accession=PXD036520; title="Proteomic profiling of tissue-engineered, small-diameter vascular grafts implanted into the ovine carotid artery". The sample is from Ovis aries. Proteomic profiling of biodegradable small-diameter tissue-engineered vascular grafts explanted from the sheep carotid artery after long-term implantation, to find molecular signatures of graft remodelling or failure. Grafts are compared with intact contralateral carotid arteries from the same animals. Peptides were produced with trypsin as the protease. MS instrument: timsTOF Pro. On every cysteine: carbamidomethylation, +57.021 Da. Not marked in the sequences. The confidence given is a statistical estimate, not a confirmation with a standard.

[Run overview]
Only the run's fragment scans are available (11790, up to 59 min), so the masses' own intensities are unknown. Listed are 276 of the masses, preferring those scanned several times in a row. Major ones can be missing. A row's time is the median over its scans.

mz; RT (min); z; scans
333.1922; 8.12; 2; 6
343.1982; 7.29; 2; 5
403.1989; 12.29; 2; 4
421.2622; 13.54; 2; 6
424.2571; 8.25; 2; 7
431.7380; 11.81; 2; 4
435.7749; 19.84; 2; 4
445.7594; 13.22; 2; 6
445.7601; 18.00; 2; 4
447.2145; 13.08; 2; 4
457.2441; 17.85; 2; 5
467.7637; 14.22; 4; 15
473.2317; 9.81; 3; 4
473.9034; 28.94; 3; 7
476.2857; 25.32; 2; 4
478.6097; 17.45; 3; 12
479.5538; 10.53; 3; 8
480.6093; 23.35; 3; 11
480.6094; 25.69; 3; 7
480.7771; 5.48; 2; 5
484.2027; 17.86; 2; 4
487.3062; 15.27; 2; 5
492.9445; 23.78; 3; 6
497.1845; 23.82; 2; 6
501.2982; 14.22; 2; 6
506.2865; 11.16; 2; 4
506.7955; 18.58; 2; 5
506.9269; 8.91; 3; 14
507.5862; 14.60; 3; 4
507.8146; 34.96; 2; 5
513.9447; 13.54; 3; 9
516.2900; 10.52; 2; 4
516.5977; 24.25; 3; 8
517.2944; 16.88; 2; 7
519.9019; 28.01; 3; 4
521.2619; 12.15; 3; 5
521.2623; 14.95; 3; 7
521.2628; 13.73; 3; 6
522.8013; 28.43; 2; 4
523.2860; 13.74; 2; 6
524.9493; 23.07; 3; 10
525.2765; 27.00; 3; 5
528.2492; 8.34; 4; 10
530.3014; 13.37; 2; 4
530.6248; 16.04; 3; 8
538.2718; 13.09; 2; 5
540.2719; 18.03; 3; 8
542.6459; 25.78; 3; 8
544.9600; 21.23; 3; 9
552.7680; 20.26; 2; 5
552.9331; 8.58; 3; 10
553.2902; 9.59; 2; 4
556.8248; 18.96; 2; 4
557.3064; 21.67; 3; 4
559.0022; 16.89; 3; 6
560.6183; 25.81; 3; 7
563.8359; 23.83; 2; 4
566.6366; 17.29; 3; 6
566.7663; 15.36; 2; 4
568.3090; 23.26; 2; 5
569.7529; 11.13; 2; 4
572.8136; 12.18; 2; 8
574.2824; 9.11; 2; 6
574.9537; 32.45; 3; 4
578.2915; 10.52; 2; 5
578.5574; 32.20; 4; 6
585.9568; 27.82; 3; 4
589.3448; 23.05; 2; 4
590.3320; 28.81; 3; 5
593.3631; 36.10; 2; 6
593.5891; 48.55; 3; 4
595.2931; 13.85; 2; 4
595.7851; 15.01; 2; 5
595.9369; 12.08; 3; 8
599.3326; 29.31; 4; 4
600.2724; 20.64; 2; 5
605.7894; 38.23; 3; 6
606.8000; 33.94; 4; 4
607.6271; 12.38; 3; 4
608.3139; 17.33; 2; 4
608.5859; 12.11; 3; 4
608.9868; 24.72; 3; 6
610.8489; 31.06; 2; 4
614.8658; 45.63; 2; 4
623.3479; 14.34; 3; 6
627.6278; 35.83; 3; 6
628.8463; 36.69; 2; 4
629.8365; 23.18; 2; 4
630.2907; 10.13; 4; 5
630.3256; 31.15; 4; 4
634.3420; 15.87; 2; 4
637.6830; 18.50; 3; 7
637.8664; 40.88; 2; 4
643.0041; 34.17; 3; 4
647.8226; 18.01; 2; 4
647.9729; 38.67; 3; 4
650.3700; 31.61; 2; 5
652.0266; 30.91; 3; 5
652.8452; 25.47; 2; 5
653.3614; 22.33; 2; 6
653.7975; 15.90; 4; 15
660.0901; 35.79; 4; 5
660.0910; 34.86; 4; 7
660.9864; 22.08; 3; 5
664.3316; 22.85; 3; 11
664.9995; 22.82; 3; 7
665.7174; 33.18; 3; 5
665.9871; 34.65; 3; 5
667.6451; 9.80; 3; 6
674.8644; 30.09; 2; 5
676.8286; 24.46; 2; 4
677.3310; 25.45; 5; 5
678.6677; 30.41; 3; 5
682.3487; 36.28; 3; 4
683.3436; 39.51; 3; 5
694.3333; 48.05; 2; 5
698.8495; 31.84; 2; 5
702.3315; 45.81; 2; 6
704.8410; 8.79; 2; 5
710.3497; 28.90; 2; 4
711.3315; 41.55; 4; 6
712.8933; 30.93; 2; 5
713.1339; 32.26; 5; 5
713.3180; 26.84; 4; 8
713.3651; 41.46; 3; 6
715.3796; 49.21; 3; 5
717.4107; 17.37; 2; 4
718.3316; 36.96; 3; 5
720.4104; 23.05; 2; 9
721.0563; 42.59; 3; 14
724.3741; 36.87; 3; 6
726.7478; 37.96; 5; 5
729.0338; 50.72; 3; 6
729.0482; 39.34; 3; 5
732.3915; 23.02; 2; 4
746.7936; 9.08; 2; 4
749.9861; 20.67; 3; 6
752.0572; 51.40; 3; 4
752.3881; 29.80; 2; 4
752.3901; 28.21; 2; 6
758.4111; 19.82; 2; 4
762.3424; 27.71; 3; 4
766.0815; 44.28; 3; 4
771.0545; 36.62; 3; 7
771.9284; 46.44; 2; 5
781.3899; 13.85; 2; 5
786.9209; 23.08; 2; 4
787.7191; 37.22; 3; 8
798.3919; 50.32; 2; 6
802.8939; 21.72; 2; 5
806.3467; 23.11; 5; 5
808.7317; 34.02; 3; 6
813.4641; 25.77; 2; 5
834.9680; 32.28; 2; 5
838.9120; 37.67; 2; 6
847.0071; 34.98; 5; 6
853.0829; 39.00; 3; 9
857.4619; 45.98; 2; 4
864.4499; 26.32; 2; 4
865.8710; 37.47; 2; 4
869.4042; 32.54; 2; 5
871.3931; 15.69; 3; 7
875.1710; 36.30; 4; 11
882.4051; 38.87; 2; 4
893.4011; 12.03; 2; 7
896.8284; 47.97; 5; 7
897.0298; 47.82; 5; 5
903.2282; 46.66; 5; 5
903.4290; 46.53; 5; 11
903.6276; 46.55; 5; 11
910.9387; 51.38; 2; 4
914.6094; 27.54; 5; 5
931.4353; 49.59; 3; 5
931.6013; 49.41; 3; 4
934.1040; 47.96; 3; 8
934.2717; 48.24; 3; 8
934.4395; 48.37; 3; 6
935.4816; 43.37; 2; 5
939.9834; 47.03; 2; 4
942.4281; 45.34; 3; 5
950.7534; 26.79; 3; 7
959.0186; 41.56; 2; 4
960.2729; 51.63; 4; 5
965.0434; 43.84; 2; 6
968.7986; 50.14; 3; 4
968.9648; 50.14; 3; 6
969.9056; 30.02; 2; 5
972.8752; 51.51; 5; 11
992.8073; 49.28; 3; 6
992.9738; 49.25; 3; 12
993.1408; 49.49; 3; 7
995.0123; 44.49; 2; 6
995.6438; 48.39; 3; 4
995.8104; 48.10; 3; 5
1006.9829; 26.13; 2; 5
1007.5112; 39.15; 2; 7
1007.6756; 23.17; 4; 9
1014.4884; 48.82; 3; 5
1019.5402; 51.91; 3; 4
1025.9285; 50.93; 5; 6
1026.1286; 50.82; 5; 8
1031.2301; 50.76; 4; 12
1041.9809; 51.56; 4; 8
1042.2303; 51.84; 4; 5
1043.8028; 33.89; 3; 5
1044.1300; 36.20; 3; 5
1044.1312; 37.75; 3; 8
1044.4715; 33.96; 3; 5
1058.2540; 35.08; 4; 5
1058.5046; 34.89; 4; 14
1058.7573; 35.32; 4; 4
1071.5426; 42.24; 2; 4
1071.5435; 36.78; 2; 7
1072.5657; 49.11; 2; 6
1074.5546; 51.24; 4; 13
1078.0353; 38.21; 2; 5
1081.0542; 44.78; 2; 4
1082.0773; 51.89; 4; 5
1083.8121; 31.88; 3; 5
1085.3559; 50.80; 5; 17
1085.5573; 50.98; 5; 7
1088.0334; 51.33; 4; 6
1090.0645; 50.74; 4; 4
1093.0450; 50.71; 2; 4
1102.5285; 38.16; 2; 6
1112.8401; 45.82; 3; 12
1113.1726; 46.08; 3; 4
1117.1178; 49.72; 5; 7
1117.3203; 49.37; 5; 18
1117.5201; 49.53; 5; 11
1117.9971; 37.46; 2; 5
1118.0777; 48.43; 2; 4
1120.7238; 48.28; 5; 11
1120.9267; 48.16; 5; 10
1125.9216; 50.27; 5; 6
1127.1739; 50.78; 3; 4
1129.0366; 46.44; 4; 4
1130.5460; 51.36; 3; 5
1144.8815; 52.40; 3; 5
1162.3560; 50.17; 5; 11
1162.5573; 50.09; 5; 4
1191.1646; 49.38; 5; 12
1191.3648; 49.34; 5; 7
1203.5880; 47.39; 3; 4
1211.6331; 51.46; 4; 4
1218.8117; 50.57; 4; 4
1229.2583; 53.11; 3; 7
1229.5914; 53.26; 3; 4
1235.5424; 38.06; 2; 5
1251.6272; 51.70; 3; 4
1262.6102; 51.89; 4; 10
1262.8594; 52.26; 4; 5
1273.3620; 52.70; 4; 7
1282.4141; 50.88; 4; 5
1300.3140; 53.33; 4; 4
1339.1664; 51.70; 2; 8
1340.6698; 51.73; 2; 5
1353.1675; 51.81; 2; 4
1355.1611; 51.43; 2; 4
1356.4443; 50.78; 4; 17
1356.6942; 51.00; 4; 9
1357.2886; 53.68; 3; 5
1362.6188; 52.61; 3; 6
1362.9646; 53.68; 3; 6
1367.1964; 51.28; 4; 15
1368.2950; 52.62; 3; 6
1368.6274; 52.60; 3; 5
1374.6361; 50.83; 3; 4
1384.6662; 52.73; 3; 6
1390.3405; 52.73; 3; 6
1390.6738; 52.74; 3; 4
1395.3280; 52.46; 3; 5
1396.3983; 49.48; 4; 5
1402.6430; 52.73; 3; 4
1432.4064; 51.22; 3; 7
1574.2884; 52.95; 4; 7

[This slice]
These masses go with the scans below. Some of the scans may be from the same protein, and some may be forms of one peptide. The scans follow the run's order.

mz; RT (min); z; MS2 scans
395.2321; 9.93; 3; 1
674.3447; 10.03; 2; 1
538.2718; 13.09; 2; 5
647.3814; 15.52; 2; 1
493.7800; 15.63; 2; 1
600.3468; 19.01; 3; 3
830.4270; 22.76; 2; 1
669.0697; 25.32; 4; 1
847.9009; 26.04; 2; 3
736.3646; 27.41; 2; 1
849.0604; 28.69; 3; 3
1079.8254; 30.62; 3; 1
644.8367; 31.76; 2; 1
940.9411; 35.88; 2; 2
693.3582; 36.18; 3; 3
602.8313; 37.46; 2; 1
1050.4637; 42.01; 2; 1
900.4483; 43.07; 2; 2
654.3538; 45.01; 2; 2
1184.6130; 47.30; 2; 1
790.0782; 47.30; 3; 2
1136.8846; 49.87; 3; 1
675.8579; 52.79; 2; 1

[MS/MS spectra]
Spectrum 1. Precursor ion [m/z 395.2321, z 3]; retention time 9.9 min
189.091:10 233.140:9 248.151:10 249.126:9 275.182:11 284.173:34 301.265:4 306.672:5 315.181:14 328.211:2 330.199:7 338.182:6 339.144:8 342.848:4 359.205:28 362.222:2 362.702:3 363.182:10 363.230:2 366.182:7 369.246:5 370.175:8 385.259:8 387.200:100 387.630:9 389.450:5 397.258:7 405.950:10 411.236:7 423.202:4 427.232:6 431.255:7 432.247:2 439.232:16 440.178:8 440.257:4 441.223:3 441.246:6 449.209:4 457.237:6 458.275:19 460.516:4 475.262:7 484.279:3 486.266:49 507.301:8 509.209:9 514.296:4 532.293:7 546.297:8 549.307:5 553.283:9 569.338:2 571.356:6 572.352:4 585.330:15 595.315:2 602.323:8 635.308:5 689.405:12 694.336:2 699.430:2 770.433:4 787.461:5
Proposed sequence: RTEVLTSLHK
Assignment confidence: 0.99
From: Alpha-2-macroglobulin (JEQ12_014972, A0A836D4P6)
Fragment matches: [(387.20, "b3"), (486.27, "b4"), (284.17, "y2"), (359.21, "a3"), (458.28, "a4"), (439.23, "internal TSLH"), (585.33, "y5"), (370.18, "b3-NH3"), (397.26, "y3"), (338.18, "internal SLH"), (514.30, "y9²⁺"), (484.28, "y4")]

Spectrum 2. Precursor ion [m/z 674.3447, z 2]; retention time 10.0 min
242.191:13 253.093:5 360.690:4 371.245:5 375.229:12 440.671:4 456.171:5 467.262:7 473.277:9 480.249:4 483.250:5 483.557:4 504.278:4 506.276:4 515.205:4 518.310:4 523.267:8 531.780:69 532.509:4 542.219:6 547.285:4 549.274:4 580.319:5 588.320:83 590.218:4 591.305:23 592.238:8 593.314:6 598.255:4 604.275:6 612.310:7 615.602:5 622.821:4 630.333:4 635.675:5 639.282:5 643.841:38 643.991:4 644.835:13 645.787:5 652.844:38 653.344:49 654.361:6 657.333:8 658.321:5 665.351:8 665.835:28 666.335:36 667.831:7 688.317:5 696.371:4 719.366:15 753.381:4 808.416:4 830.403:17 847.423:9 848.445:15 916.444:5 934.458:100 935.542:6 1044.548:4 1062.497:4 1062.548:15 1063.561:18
Proposed sequence: (carb)-EIKSQQSEVTR
Assignment confidence: 0.70
From: SH3 domain-binding glutamic acid-rich-like protein (JEQ12_010068, A0A6P3E9B1), if the peptide is right
Fragment matches: [(934.46, "y8"), (588.32, "y10²⁺"), (531.78, "y9²⁺"), (666.34, "precursor-NH3²⁺+i"), (665.84, "precursor-NH3²⁺"), (591.31, "y5"), (830.40, "y7-NH3"), (719.37, "y6"), (1062.55, "y9"), (375.23, "y3"), (847.42, "y7"), (523.27, "y9-NH3²⁺"), (483.25, "b4-H2O"), (916.44, "y8-H2O"), (1044.55, "y9-H2O"), (504.28, "y4")]

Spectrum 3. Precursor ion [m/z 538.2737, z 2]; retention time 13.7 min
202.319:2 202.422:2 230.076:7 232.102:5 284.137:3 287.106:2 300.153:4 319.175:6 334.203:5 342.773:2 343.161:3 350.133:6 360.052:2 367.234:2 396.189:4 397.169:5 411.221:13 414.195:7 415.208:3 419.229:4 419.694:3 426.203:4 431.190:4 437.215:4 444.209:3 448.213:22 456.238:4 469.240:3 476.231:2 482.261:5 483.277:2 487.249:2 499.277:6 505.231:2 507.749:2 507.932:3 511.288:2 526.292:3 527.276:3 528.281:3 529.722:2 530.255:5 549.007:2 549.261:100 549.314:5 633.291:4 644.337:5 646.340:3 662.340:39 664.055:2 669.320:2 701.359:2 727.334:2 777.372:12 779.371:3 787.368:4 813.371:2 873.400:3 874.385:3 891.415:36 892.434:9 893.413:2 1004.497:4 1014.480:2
Proposed sequence: ALNDITESGR
Assignment confidence: 0.99
From: Integrin beta-2 (ITGB2, Q6ECI6)
Fragment matches: [(549.26, "y5"), (662.34, "y6"), (891.42, "y8"), (448.21, "y4"), (777.37, "y7"), (414.20, "b4"), (230.08, "internal ND"), (319.18, "y3"), (644.34, "y6-H2O"), (397.17, "b4-NH3"), (396.19, "b4-H2O"), (431.19, "y4-NH3"), (1004.50, "y9"), (343.16, "internal LND"), (444.21, "internal NDIT"), (527.28, "b5"), (873.40, "y8-H2O"), (874.39, "y8-NH3")]

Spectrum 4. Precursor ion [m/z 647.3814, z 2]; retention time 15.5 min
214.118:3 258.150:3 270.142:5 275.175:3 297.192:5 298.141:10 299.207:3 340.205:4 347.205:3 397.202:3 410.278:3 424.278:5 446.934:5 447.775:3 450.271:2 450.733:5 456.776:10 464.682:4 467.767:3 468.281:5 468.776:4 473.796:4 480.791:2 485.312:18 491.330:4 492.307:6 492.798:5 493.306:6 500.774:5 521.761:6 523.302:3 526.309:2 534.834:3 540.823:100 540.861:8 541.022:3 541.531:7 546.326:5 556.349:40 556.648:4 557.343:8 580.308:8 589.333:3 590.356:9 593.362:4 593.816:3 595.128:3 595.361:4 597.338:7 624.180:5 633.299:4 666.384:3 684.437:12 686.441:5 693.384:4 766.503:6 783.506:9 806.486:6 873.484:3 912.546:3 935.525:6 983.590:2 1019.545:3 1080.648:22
Proposed sequence: NVPAEVKAPLQK
Assignment confidence: 0.99
From: Apoptosis-associated speck-like protein containing a CARD (JEQ12_012549, A0A6P3EGG6)
Fragment matches: [(540.82, "y10²⁺"), (556.35, "y5"), (1080.65, "y10"), (485.31, "y4"), (684.44, "y6"), (456.78, "y8²⁺"), (298.14, "internal PAE"), (590.36, "y11²⁺"), (783.51, "y7"), (492.31, "y9²⁺"), (468.28, "y4-NH3"), (297.19, "internal KAP"), (299.21, "internal VKA"), (447.78, "y8-H2O²⁺"), (912.55, "y8"), (410.28, "internal KAPL"), (275.18, "y2"), (214.12, "b2"), (983.59, "y9")]

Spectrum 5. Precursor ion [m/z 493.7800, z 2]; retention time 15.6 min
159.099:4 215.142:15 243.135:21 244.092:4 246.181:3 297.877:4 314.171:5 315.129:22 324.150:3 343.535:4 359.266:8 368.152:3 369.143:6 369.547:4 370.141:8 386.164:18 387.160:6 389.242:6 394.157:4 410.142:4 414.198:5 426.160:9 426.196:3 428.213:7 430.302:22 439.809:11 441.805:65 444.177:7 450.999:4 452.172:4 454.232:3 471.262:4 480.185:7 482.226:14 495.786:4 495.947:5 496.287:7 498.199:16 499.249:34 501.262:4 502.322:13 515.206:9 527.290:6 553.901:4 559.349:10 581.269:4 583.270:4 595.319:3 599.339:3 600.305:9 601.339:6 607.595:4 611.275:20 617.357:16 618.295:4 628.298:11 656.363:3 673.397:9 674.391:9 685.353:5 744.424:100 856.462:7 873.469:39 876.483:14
Proposed sequence: IEANEALVK
Assignment confidence: 0.99
From: ATP synthase F(1) complex subunit delta, mitochondrial (JEQ12_016755, A0A8N7XJE2)
Fragment matches: [(744.42, "y7"), (873.47, "y8"), (315.13, "internal EAN"), (430.30, "y4"), (243.14, "b2"), (611.28, "b6-NH3"), (215.14, "a2"), (628.30, "b6"), (559.35, "y5"), (673.40, "y6"), (359.27, "y3"), (428.21, "b4"), (314.17, "b3"), (246.18, "y2"), (656.36, "y6-NH3")]

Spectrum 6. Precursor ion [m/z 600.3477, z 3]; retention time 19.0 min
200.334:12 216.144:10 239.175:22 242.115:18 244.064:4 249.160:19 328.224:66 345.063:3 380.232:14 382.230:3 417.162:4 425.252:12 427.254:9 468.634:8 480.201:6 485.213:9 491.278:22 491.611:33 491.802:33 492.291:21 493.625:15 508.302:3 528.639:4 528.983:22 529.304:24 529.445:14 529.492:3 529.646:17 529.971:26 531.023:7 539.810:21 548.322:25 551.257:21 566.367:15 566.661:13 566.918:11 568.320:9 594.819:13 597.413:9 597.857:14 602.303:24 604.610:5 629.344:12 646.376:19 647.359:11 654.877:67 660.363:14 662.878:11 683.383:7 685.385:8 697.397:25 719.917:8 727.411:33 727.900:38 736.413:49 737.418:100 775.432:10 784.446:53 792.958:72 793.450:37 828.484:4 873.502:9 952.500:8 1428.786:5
Proposed sequence: TLIYNVNKRPSGIPAR
Assignment confidence: 0.90
From: Ig-like domain-containing protein (JEQ12_007519, A0A836CVC6)
Fragment matches: [(792.96, "y14²⁺"), (654.88, "y12²⁺"), (328.22, "b3"), (784.45, "y14-NH3²⁺"), (736.41, "y13²⁺"), (727.90, "y13-NH3²⁺"), (727.41, "y13-H2O²⁺"), (548.32, "y10²⁺"), (697.40, "y7"), (491.28, "b4"), (539.81, "y10-NH3²⁺"), (646.38, "y12-NH3²⁺"), (242.12, "internal PSG"), (597.86, "y11²⁺"), (427.25, "y8²⁺"), (719.92, "b13-H2O²⁺")]

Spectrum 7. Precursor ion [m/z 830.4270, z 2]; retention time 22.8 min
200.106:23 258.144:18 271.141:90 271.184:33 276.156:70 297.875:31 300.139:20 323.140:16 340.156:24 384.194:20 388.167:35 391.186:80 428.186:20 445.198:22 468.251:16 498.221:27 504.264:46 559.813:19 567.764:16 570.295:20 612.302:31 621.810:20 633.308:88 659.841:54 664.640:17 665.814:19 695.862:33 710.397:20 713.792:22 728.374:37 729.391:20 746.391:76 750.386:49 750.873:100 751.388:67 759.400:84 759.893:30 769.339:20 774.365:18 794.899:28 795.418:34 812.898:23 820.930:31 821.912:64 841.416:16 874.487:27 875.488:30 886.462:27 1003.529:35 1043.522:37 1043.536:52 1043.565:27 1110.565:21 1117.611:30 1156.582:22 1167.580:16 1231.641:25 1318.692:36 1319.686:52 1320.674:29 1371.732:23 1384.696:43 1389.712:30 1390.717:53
Proposed sequence: AAQASDLEKIELDEK
Assignment confidence: 0.99
From: Transaldolase (JEQ12_011412, A0A6P7DAS7)
Fragment matches: [(750.87, "y13-NH3²⁺"), (271.14, "b3"), (633.31, "y5"), (759.40, "y13²⁺"), (391.19, "y3"), (746.39, "y6"), (276.16, "y2"), (821.91, "precursor-NH3²⁺"), (659.84, "y11²⁺"), (1319.69, "y11+i"), (750.39, "y13-H2O²⁺"), (504.26, "y4"), (1384.70, "b13"), (728.37, "y6-H2O"), (1318.69, "y11"), (1003.53, "y8"), (875.49, "y7+i"), (1389.71, "y12"), (794.90, "y14²⁺"), (874.49, "y7"), (1231.64, "y10"), (1156.58, "b11"), (769.34, "b8-NH3"), (258.14, "y2-H2O")]

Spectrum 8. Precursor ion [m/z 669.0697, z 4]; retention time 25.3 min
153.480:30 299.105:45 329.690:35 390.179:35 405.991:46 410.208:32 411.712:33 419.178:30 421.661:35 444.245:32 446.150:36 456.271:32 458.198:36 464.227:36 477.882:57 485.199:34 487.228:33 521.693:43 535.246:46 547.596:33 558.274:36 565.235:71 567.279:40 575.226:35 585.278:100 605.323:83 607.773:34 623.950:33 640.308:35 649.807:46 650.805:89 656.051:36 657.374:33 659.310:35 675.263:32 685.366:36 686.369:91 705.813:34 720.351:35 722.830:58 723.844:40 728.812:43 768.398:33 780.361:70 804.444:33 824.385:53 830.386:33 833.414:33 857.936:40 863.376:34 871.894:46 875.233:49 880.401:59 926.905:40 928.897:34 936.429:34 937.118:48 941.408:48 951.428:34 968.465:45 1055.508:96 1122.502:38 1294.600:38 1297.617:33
Proposed sequence: WKVDGVTQNSNFQNSFTDQDSKK
Assignment confidence: 0.90
From: Ig-like domain-containing protein (JEQ12_013893, A0A836A6X3)
Fragment matches: [(585.28, "y10²⁺"), (1055.51, "y9"), (605.32, "y5"), (880.40, "y15²⁺"), (722.83, "y12²⁺"), (871.89, "y15-NH3²⁺"), (968.47, "y8"), (446.15, "internal DQDS"), (558.27, "b10²⁺"), (685.37, "b6"), (390.18, "internal NFQ"), (640.31, "y11-H2O²⁺"), (720.35, "y6"), (951.43, "y8-NH3"), (768.40, "b7-H2O"), (1297.62, "y11"), (657.37, "a6")]

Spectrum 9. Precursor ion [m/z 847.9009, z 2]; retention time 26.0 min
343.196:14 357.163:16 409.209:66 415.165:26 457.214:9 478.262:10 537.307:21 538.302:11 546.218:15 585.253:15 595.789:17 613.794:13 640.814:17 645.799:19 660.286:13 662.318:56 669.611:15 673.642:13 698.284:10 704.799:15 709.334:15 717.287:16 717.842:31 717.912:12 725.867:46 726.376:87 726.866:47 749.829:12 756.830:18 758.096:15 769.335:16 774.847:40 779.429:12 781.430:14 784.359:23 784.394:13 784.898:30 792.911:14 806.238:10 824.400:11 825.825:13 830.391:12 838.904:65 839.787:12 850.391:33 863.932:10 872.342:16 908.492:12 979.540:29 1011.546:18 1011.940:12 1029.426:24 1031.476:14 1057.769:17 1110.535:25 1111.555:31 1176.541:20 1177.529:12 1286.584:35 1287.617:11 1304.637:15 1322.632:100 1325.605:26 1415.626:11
Proposed sequence: (ac)-SDKPDMAEIEKFDK
Assignment confidence: 0.99
From: Uncharacterized protein (TMSB4X, A0AC11CM00)
Fragment matches: [(1322.63, "y11"), (409.21, "y3"), (838.90, "precursor-H2O²⁺"), (725.87, "y12²⁺"), (774.85, "b13²⁺"), (1286.58, "b11"), (415.17, "internal PDMA"), (537.31, "y4"), (585.25, "b5"), (779.43, "y6"), (698.28, "b6-H2O")]

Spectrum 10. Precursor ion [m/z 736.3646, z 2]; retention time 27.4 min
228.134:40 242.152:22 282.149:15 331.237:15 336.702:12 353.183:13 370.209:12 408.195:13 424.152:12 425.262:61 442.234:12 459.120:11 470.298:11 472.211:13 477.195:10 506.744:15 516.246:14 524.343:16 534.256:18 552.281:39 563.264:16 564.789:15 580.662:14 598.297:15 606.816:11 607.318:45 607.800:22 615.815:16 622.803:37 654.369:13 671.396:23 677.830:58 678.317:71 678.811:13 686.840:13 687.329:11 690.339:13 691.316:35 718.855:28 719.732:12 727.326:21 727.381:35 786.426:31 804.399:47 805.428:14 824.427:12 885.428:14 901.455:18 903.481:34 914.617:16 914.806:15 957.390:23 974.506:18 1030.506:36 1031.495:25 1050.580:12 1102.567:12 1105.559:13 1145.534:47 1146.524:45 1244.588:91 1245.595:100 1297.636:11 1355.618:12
Proposed sequence: VQVDEDDFVHIR
Assignment confidence: 0.99
From: Cystatin-B (CSTB, Q10994)
Fragment matches: [(1245.60, "y10+i"), (1244.59, "y10"), (678.32, "y11-NH3²⁺"), (425.26, "y3"), (677.83, "y11-H2O²⁺"), (1145.53, "y9"), (228.13, "b2"), (622.80, "y10²⁺"), (1030.51, "y8"), (786.43, "y6"), (671.40, "y5"), (901.46, "y7"), (506.74, "y8-H2O²⁺"), (654.37, "y5-NH3"), (686.84, "y11²⁺"), (442.23, "b4"), (1355.62, "y11-NH3")]
Further peaks fit a co-eluting peptide: ELQQAVLQMEQR, 2+, precursor 736.88. Ions: y4 563.26, y5 691.32, y8 974.51, y9 1102.57

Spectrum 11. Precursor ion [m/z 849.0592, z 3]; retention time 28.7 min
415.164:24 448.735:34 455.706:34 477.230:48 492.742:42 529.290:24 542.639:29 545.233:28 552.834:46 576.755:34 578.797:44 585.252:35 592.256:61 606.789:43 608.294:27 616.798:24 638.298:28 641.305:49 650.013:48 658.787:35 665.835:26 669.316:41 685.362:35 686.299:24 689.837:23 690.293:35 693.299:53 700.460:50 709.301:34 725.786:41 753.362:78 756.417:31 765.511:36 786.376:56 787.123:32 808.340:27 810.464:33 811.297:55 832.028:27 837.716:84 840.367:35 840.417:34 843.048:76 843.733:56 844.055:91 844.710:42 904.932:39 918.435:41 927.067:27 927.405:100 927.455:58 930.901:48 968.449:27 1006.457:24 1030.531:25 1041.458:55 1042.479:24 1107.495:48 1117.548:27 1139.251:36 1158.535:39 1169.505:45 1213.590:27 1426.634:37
Compared with scan 8, the neutral mass is about 128.09 Da lighter. Recurring here: that scan's b6. Moved by the same mass: scan 8's y5 to 477.23 (y4 here), y6 to 592.26 (y5 here), y8 to 840.37 (y7 here), y9 to 927.41 (y8 here), y11 to 1169.51 (y10 here).
Proposed sequence: WKVDGVTQNSNFQNSFTDQDSK
Assignment confidence: 0.90
From: Ig-like domain-containing protein (JEQ12_013893, A0A836A6X3)
Fragment matches: [(927.41, "y8"), (843.05, "precursor-H2O³⁺"), (592.26, "y5"), (1041.46, "y9"), (693.30, "y6"), (930.90, "y16²⁺"), (1107.50, "y20-NH3²⁺"), (477.23, "y4"), (1169.51, "y10"), (606.79, "b11-NH3²⁺"), (918.44, "b16-NH3²⁺"), (585.25, "y10²⁺"), (840.37, "y7"), (658.79, "y11²⁺"), (685.36, "b6"), (448.74, "b8-H2O²⁺"), (576.76, "y10-NH3²⁺"), (968.45, "b17-H2O²⁺")]

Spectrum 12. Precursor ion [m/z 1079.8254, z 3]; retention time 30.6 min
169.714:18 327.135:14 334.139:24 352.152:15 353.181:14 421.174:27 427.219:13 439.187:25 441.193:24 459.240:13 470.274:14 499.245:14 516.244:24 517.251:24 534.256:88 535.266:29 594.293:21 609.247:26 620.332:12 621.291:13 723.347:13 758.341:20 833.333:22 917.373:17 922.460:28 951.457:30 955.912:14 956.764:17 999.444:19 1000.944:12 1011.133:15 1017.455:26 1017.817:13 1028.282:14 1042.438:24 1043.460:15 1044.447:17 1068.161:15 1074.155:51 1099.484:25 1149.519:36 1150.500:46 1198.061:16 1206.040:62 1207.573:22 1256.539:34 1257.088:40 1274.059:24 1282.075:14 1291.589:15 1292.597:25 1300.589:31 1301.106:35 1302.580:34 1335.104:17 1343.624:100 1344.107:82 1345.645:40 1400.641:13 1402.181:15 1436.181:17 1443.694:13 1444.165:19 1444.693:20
Proposed sequence: STYSLSSTLTLSSSEYQSHNAYACEVSHK
Assignment confidence: 0.90
From: Ig-like domain-containing protein (JEQ12_013893, A0A836A6X3)
Fragment matches: [(1343.62, "y24²⁺"), (534.26, "b5-H2O"), (1206.04, "y21²⁺"), (1074.16, "precursor-NH3³⁺"), (1149.52, "y20²⁺"), (922.46, "b9-H2O"), (421.17, "b4-H2O"), (439.19, "b4"), (334.14, "b3-H2O"), (1042.44, "y18²⁺"), (1335.10, "y24-NH3²⁺"), (352.15, "b3"), (1291.59, "y23-NH3²⁺"), (470.27, "y4"), (621.29, "b6-H2O")]

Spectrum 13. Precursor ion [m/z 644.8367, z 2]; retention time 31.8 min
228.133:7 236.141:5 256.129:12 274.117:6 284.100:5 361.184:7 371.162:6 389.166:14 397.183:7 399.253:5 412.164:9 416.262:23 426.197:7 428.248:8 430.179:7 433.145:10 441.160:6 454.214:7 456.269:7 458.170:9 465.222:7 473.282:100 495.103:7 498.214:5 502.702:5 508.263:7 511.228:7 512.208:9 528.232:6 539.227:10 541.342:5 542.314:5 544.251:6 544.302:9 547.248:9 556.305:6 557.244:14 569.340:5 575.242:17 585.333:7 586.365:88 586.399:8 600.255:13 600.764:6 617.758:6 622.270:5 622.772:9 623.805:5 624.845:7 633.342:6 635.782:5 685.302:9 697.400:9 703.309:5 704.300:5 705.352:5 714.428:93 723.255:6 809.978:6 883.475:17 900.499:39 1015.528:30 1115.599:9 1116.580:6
Proposed sequence: SSVDWQIGQLR
Assignment confidence: 0.99
From: Argininosuccinate lyase (ASL, A0AC11BU04)
Fragment matches: [(473.28, "y4"), (714.43, "y6"), (586.37, "y5"), (900.50, "y7"), (1015.53, "y8"), (416.26, "y3"), (575.24, "b5"), (883.48, "y7-NH3"), (557.24, "b5-H2O"), (389.17, "b4"), (256.13, "b3-H2O"), (697.40, "y6-NH3"), (547.25, "a5"), (685.30, "b6-H2O"), (508.26, "y8²⁺"), (371.16, "b4-H2O"), (703.31, "b6"), (569.34, "y5-NH3")]

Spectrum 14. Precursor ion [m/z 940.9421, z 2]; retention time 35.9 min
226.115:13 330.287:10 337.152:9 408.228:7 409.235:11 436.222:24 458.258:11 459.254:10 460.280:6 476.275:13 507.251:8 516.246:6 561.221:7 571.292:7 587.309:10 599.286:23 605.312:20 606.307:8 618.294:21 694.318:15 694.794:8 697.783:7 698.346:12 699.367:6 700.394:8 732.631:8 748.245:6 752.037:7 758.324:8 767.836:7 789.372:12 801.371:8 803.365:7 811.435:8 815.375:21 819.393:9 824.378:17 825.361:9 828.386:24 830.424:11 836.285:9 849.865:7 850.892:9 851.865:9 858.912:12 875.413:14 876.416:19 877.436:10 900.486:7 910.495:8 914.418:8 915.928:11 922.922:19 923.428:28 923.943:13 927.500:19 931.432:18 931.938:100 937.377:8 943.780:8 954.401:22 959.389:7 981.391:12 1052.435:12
Proposed sequence: no peptide assigned

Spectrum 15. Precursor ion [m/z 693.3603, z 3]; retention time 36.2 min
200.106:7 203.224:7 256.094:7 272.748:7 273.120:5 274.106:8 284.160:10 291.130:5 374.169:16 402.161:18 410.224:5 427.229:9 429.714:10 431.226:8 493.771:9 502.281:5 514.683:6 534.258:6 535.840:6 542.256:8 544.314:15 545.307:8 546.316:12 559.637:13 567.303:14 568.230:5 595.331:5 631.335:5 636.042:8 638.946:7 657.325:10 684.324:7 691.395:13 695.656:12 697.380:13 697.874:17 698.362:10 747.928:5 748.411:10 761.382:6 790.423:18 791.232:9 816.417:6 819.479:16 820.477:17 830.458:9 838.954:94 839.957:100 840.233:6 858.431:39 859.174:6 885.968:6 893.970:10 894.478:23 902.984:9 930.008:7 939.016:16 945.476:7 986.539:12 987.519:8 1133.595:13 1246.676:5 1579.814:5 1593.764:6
Proposed sequence: SDAQPSVFLFKPSEEQLR
Assignment confidence: 0.99
From: Ig-like domain-containing protein (JEQ12_013893, A0A836A6X3)
Fragment matches: [(838.95, "y14²⁺"), (858.43, "y7"), (894.48, "y15-NH3²⁺"), (790.42, "y13²⁺"), (402.16, "b4"), (374.17, "a4"), (544.31, "internal PSVFL"), (567.30, "y9²⁺"), (697.38, "y11²⁺"), (1133.60, "y9"), (986.54, "y8"), (657.33, "y5-NH3"), (429.71, "y7²⁺"), (284.16, "internal PSV"), (893.97, "y15-H2O²⁺"), (493.77, "y8²⁺"), (902.98, "y15²⁺"), (545.31, "y4"), (987.52, "y17-NH3²⁺"), (274.11, "b3"), (256.09, "b3-H2O"), (945.48, "b9"), (684.32, "internal PSEEQL"), (761.38, "y6"), (568.23, "b6-H2O"), (1246.68, "y10")]

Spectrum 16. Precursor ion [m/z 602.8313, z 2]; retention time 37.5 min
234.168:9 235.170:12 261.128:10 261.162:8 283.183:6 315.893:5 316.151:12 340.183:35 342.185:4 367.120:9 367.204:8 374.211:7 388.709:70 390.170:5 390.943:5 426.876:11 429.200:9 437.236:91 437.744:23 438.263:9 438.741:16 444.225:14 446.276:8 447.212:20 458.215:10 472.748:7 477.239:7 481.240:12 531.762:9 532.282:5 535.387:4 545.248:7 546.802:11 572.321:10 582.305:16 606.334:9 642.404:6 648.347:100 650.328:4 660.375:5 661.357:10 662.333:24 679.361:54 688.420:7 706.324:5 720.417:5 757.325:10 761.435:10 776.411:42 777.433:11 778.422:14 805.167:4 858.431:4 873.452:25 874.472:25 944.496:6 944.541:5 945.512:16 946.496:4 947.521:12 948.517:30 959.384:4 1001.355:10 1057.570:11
Proposed sequence: FLAPPPPFYR
Assignment confidence: 0.99
From: Inter-alpha-trypsin inhibitor heavy chain H4 (JEQ12_008387, A0A835ZW72)
Fragment matches: [(437.24, "y7²⁺"), (388.71, "y6²⁺"), (679.36, "y5"), (776.41, "y6"), (340.18, "y5²⁺"), (873.45, "y7"), (662.33, "y5-NH3"), (582.31, "y4"), (1057.57, "y9"), (261.16, "b2"), (472.75, "y8²⁺"), (944.50, "y8"), (720.42, "b7"), (342.19, "internal PPF")]

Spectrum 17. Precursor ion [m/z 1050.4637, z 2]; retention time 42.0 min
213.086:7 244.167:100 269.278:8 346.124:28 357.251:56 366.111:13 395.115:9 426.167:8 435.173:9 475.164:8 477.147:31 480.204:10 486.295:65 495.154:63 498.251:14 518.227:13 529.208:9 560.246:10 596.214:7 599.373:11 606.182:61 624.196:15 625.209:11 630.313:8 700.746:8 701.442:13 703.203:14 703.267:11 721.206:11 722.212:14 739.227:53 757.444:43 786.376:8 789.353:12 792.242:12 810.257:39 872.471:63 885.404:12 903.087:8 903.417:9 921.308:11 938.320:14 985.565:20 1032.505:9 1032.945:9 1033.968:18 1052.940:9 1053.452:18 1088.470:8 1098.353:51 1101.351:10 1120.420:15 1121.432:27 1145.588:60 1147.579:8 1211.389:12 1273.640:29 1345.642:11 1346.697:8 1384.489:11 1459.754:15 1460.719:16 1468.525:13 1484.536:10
Proposed sequence: CSYTEDAQCIDGTIEIPK
Assignment confidence: 0.99
From: Beta-2-glycoprotein 1 (JEQ12_002363, A0A836CYT8)
Fragment matches: [(244.17, "y2"), (486.30, "y4"), (872.47, "y8"), (1145.59, "y10"), (357.25, "y3"), (1098.35, "b9-NH3"), (757.44, "y7"), (1273.64, "y11"), (346.12, "internal TED"), (985.57, "y9"), (938.32, "b8-NH3"), (599.37, "y5"), (1484.54, "b13-NH3"), (786.38, "y14-NH3²⁺"), (475.16, "internal DAQC")]

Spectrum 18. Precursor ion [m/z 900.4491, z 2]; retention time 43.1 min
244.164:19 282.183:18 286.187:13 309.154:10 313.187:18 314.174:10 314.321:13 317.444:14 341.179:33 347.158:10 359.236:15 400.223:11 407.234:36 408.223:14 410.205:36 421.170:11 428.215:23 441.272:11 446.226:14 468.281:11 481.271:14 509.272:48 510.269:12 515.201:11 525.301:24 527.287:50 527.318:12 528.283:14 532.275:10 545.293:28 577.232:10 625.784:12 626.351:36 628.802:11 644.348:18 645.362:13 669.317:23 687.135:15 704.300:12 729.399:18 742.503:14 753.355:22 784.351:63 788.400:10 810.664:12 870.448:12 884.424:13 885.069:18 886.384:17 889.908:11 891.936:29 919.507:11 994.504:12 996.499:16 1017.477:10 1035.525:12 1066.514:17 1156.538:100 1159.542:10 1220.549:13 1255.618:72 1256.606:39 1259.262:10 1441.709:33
Proposed sequence: TGTVSVVCLVN(deam)DFYPK
Assignment confidence: 0.98
From: Ig-like domain-containing protein (JEQ12_013893, A0A836A6X3)
Fragment matches: [(1156.54, "y9"), (1255.62, "y10"), (784.35, "y6"), (527.29, "b6-H2O"), (407.23, "y3"), (626.35, "b7-H2O"), (341.18, "b4-H2O"), (1441.71, "y12"), (891.94, "precursor-NH3²⁺"), (545.29, "b6"), (669.32, "y5"), (428.22, "b5-H2O"), (244.16, "y2"), (996.50, "y8"), (446.23, "b5")]

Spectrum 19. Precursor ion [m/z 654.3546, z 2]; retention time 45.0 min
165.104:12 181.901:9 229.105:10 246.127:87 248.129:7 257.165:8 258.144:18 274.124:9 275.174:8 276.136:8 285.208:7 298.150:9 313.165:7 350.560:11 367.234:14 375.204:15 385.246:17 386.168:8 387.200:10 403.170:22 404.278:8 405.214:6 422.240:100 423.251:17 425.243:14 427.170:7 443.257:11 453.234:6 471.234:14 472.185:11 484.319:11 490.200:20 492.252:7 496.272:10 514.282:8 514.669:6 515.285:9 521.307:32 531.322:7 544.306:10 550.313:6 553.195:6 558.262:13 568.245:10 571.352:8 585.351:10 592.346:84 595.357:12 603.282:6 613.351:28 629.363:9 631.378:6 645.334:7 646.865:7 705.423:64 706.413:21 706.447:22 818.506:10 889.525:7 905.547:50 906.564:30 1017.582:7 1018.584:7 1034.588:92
Proposed sequence: CIESLIAVFQK
Assignment confidence: 0.99
From: Protein S100-A11 (JEQ12_000852, A0A836AE43)
Fragment matches: [(422.24, "y3"), (1034.59, "y9"), (246.13, "a2"), (592.35, "y5"), (705.42, "y6"), (905.55, "y8"), (521.31, "y4"), (403.17, "b3"), (490.20, "b4"), (258.14, "y2-NH3"), (385.25, "internal SLIA"), (375.20, "internal VFQ"), (472.19, "b4-H2O"), (818.51, "y7"), (274.12, "b2"), (275.17, "y2"), (276.14, "internal FQ"), (405.21, "y3-NH3"), (603.28, "b5")]

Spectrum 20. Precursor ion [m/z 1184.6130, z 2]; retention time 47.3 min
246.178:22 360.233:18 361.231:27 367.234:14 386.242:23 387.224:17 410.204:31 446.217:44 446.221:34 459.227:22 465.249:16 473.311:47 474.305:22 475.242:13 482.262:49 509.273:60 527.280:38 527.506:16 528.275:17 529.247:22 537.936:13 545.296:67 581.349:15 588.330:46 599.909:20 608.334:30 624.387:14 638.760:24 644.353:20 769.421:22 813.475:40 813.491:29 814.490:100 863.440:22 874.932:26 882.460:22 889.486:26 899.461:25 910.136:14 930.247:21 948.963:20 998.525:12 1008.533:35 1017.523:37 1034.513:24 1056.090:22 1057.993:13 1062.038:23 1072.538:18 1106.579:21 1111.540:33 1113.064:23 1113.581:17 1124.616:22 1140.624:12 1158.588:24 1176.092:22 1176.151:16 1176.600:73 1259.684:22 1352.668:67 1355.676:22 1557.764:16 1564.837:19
Relative to scan 18, this peptide measures about 568.33 Da heavier. Shared peaks include that scan's b5 and b6. Shifted by that mass: scan 18's y6 to 1352.67 (y11 here), y8 to 1564.84 (y13 here).
Proposed sequence: TGTVSVVCLVNDFYPKDINVK
Assignment confidence: 0.99
From: Ig-like domain-containing protein (JEQ12_013893, A0A836A6X3)
Fragment matches: [(1352.67, "y11"), (545.30, "b6"), (473.31, "y4"), (588.33, "y5"), (813.48, "y7"), (527.28, "b6-H2O"), (446.22, "b5"), (1111.54, "b20²⁺"), (899.46, "b9-H2O"), (1062.04, "b19²⁺"), (246.18, "y2"), (1176.09, "precursor-NH3²⁺"), (1106.58, "y9-NH3"), (644.35, "b7"), (1564.84, "y13"), (387.22, "internal TVSV"), (1113.58, "b11-NH3"), (998.53, "b10-H2O")]

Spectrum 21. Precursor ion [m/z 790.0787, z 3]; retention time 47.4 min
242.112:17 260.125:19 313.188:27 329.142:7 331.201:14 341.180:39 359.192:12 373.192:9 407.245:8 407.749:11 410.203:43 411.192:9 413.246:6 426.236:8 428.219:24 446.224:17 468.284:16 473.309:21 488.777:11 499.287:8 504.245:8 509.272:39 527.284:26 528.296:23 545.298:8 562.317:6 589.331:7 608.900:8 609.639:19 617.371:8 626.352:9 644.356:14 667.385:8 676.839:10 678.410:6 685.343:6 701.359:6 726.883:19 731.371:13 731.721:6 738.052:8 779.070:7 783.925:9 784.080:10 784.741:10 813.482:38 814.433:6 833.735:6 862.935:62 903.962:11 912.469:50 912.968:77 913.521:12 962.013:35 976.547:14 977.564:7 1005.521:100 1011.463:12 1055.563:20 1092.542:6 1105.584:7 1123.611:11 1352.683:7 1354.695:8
Same neutral mass as scan 20, in a different charge state and at about the same time. Shared peaks include scan 20's b5, b6, b7, y4, y7 and y11.
Proposed sequence: TGTVSVVCLVNDFYPKDINVK
Assignment confidence: 0.99
From: Ig-like domain-containing protein (JEQ12_013893, A0A836A6X3)
Fragment matches: [(1005.52, "y17²⁺"), (912.97, "y15²⁺+i"), (862.94, "y14²⁺"), (912.47, "y15²⁺"), (341.18, "b4-H2O"), (813.48, "y7"), (962.01, "y16²⁺"), (527.28, "b6-H2O"), (428.22, "b5-H2O"), (473.31, "y4"), (260.13, "b3"), (446.22, "b5"), (242.11, "b3-H2O"), (976.55, "y8"), (644.36, "b7"), (359.19, "b4"), (1123.61, "y9"), (488.78, "y8²⁺"), (903.96, "y15-NH3²⁺"), (676.84, "y11²⁺"), (784.08, "precursor-H2O³⁺"), (373.19, "internal VCL"), (626.35, "b7-H2O"), (545.30, "b6"), (407.25, "y7²⁺"), (504.25, "internal YPKD"), (1352.68, "y11"), (1105.58, "y19²⁺"), (562.32, "y9²⁺")]

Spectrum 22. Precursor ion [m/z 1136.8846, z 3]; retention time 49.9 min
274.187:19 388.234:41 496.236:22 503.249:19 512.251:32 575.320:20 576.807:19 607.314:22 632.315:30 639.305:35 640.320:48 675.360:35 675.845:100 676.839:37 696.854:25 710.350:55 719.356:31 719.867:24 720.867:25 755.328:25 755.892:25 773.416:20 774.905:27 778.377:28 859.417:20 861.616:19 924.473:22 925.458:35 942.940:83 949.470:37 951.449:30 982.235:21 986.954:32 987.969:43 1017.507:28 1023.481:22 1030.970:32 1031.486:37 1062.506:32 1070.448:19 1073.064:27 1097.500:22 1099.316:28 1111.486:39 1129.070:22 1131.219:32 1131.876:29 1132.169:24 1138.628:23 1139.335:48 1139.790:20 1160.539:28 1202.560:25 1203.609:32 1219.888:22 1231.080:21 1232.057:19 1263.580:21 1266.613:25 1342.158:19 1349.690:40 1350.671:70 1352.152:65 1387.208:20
Proposed sequence: AEAAPAQAPAAGPGQMSFTFASPTQVFFNGANVR
Assignment confidence: 0.60
From: ATP synthase F(1) complex subunit delta, mitochondrial (JEQ12_016755, A0A8N7XJE2), if the peptide is right
Fragment matches: [(710.35, "b8"), (388.23, "y3"), (1349.69, "y12"), (949.47, "b11"), (639.31, "b7"), (675.36, "y12²⁺"), (1131.22, "precursor-NH3³⁺"), (924.47, "y8"), (274.19, "y2")]

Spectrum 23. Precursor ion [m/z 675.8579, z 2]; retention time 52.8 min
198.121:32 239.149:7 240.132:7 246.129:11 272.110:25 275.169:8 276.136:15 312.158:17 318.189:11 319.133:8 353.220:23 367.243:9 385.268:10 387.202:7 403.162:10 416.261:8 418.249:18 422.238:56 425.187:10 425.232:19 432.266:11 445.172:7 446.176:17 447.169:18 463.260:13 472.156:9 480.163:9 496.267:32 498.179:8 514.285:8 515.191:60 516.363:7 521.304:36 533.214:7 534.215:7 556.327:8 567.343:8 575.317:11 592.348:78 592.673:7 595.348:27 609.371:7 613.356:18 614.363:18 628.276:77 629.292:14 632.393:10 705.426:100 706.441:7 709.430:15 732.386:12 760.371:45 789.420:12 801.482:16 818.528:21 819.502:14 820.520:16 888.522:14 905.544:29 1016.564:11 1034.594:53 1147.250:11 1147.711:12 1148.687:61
Compared with scan 19, this peptide measures about 43.01 Da heavier. The peaks in common include scan 19's y2, y3, y4, y5, y6, y8 and y9. Shifted by that mass: that scan's b3 to 446.18.
Proposed sequence: (carb)-CIESLIAVFQK
Assignment confidence: 0.90
From: Protein S100-A11 (JEQ12_000852, A0A836AE43)
Fragment matches: [(705.43, "y6"), (592.35, "y5"), (628.28, "b5-H2O"), (515.19, "b4-H2O"), (422.24, "y3"), (1034.59, "y9"), (521.30, "y4"), (905.54, "y8"), (353.22, "y6²⁺"), (818.53, "y7"), (446.18, "b3"), (801.48, "y7-NH3"), (276.14, "internal FQ"), (888.52, "y8-NH3"), (575.32, "y5-NH3"), (1016.56, "y9-H2O"), (275.17, "y2")]

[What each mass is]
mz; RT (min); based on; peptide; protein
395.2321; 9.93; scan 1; RTEVLTSLHK; Alpha-2-macroglobulin (A0A836D4P6)
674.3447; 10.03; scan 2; (carb)-EIKSQQSEVTR (uncertain); SH3 domain-binding glutamic acid-rich-like protein (A0A6P3E9B1), if the peptide is right
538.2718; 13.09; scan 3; ALNDITESGR; ITGB2
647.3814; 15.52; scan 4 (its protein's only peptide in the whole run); NVPAEVKAPLQK; Apoptosis-associated speck-like protein containing a CARD (A0A6P3EGG6) (rests on one peptide)
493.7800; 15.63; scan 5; IEANEALVK; ATP synthase F(1) complex subunit delta, mitochondrial (A0A8N7XJE2)
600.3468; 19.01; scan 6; TLIYNVNKRPSGIPAR; Ig-like domain-containing protein (A0A836CVC6)
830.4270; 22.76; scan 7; AAQASDLEKIELDEK; Transaldolase (A0A6P7DAS7)
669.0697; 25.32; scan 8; WKVDGVTQNSNFQNSFTDQDSKK; Ig-like domain-containing protein (A0A836A6X3)
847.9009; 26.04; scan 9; (ac)-SDKPDMAEIEKFDK; TMSB4X
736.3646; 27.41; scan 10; VQVDEDDFVHIR; CSTB
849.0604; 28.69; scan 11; WKVDGVTQNSNFQNSFTDQDSK; Ig-like domain-containing protein (A0A836A6X3)
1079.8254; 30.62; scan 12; STYSLSSTLTLSSSEYQSHNAYACEVSHK; Ig-like domain-containing protein (A0A836A6X3)
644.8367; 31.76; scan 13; SSVDWQIGQLR; ASL
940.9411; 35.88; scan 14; unlabelled; -
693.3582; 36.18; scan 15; SDAQPSVFLFKPSEEQLR; Ig-like domain-containing protein (A0A836A6X3)
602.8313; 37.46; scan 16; FLAPPPPFYR; Inter-alpha-trypsin inhibitor heavy chain H4 (A0A835ZW72)
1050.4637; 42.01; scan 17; CSYTEDAQCIDGTIEIPK; Beta-2-glycoprotein 1 (A0A836CYT8)
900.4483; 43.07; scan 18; TGTVSVVCLVN(deam)DFYPK; Ig-like domain-containing protein (A0A836A6X3)
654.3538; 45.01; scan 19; CIESLIAVFQK; Protein S100-A11 (A0A836AE43)
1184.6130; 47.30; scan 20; TGTVSVVCLVNDFYPKDINVK; Ig-like domain-containing protein (A0A836A6X3)
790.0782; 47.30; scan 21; TGTVSVVCLVNDFYPKDINVK; Ig-like domain-containing protein (A0A836A6X3)
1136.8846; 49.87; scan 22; AEAAPAQAPAAGPGQMSFTFASPTQVFFNGANVR (uncertain); ATP synthase F(1) complex subunit delta, mitochondrial (A0A8N7XJE2), if the peptide is right
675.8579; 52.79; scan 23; (carb)-CIESLIAVFQK; Protein S100-A11 (A0A836AE43)

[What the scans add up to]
- Scans 8, 11, 12, 15, 18, 20 and 21: 6 peptides of Ig-like domain-containing protein (JEQ12_013893, A0A836A6X3). These scans cover residues 8-98 of its 113 residues.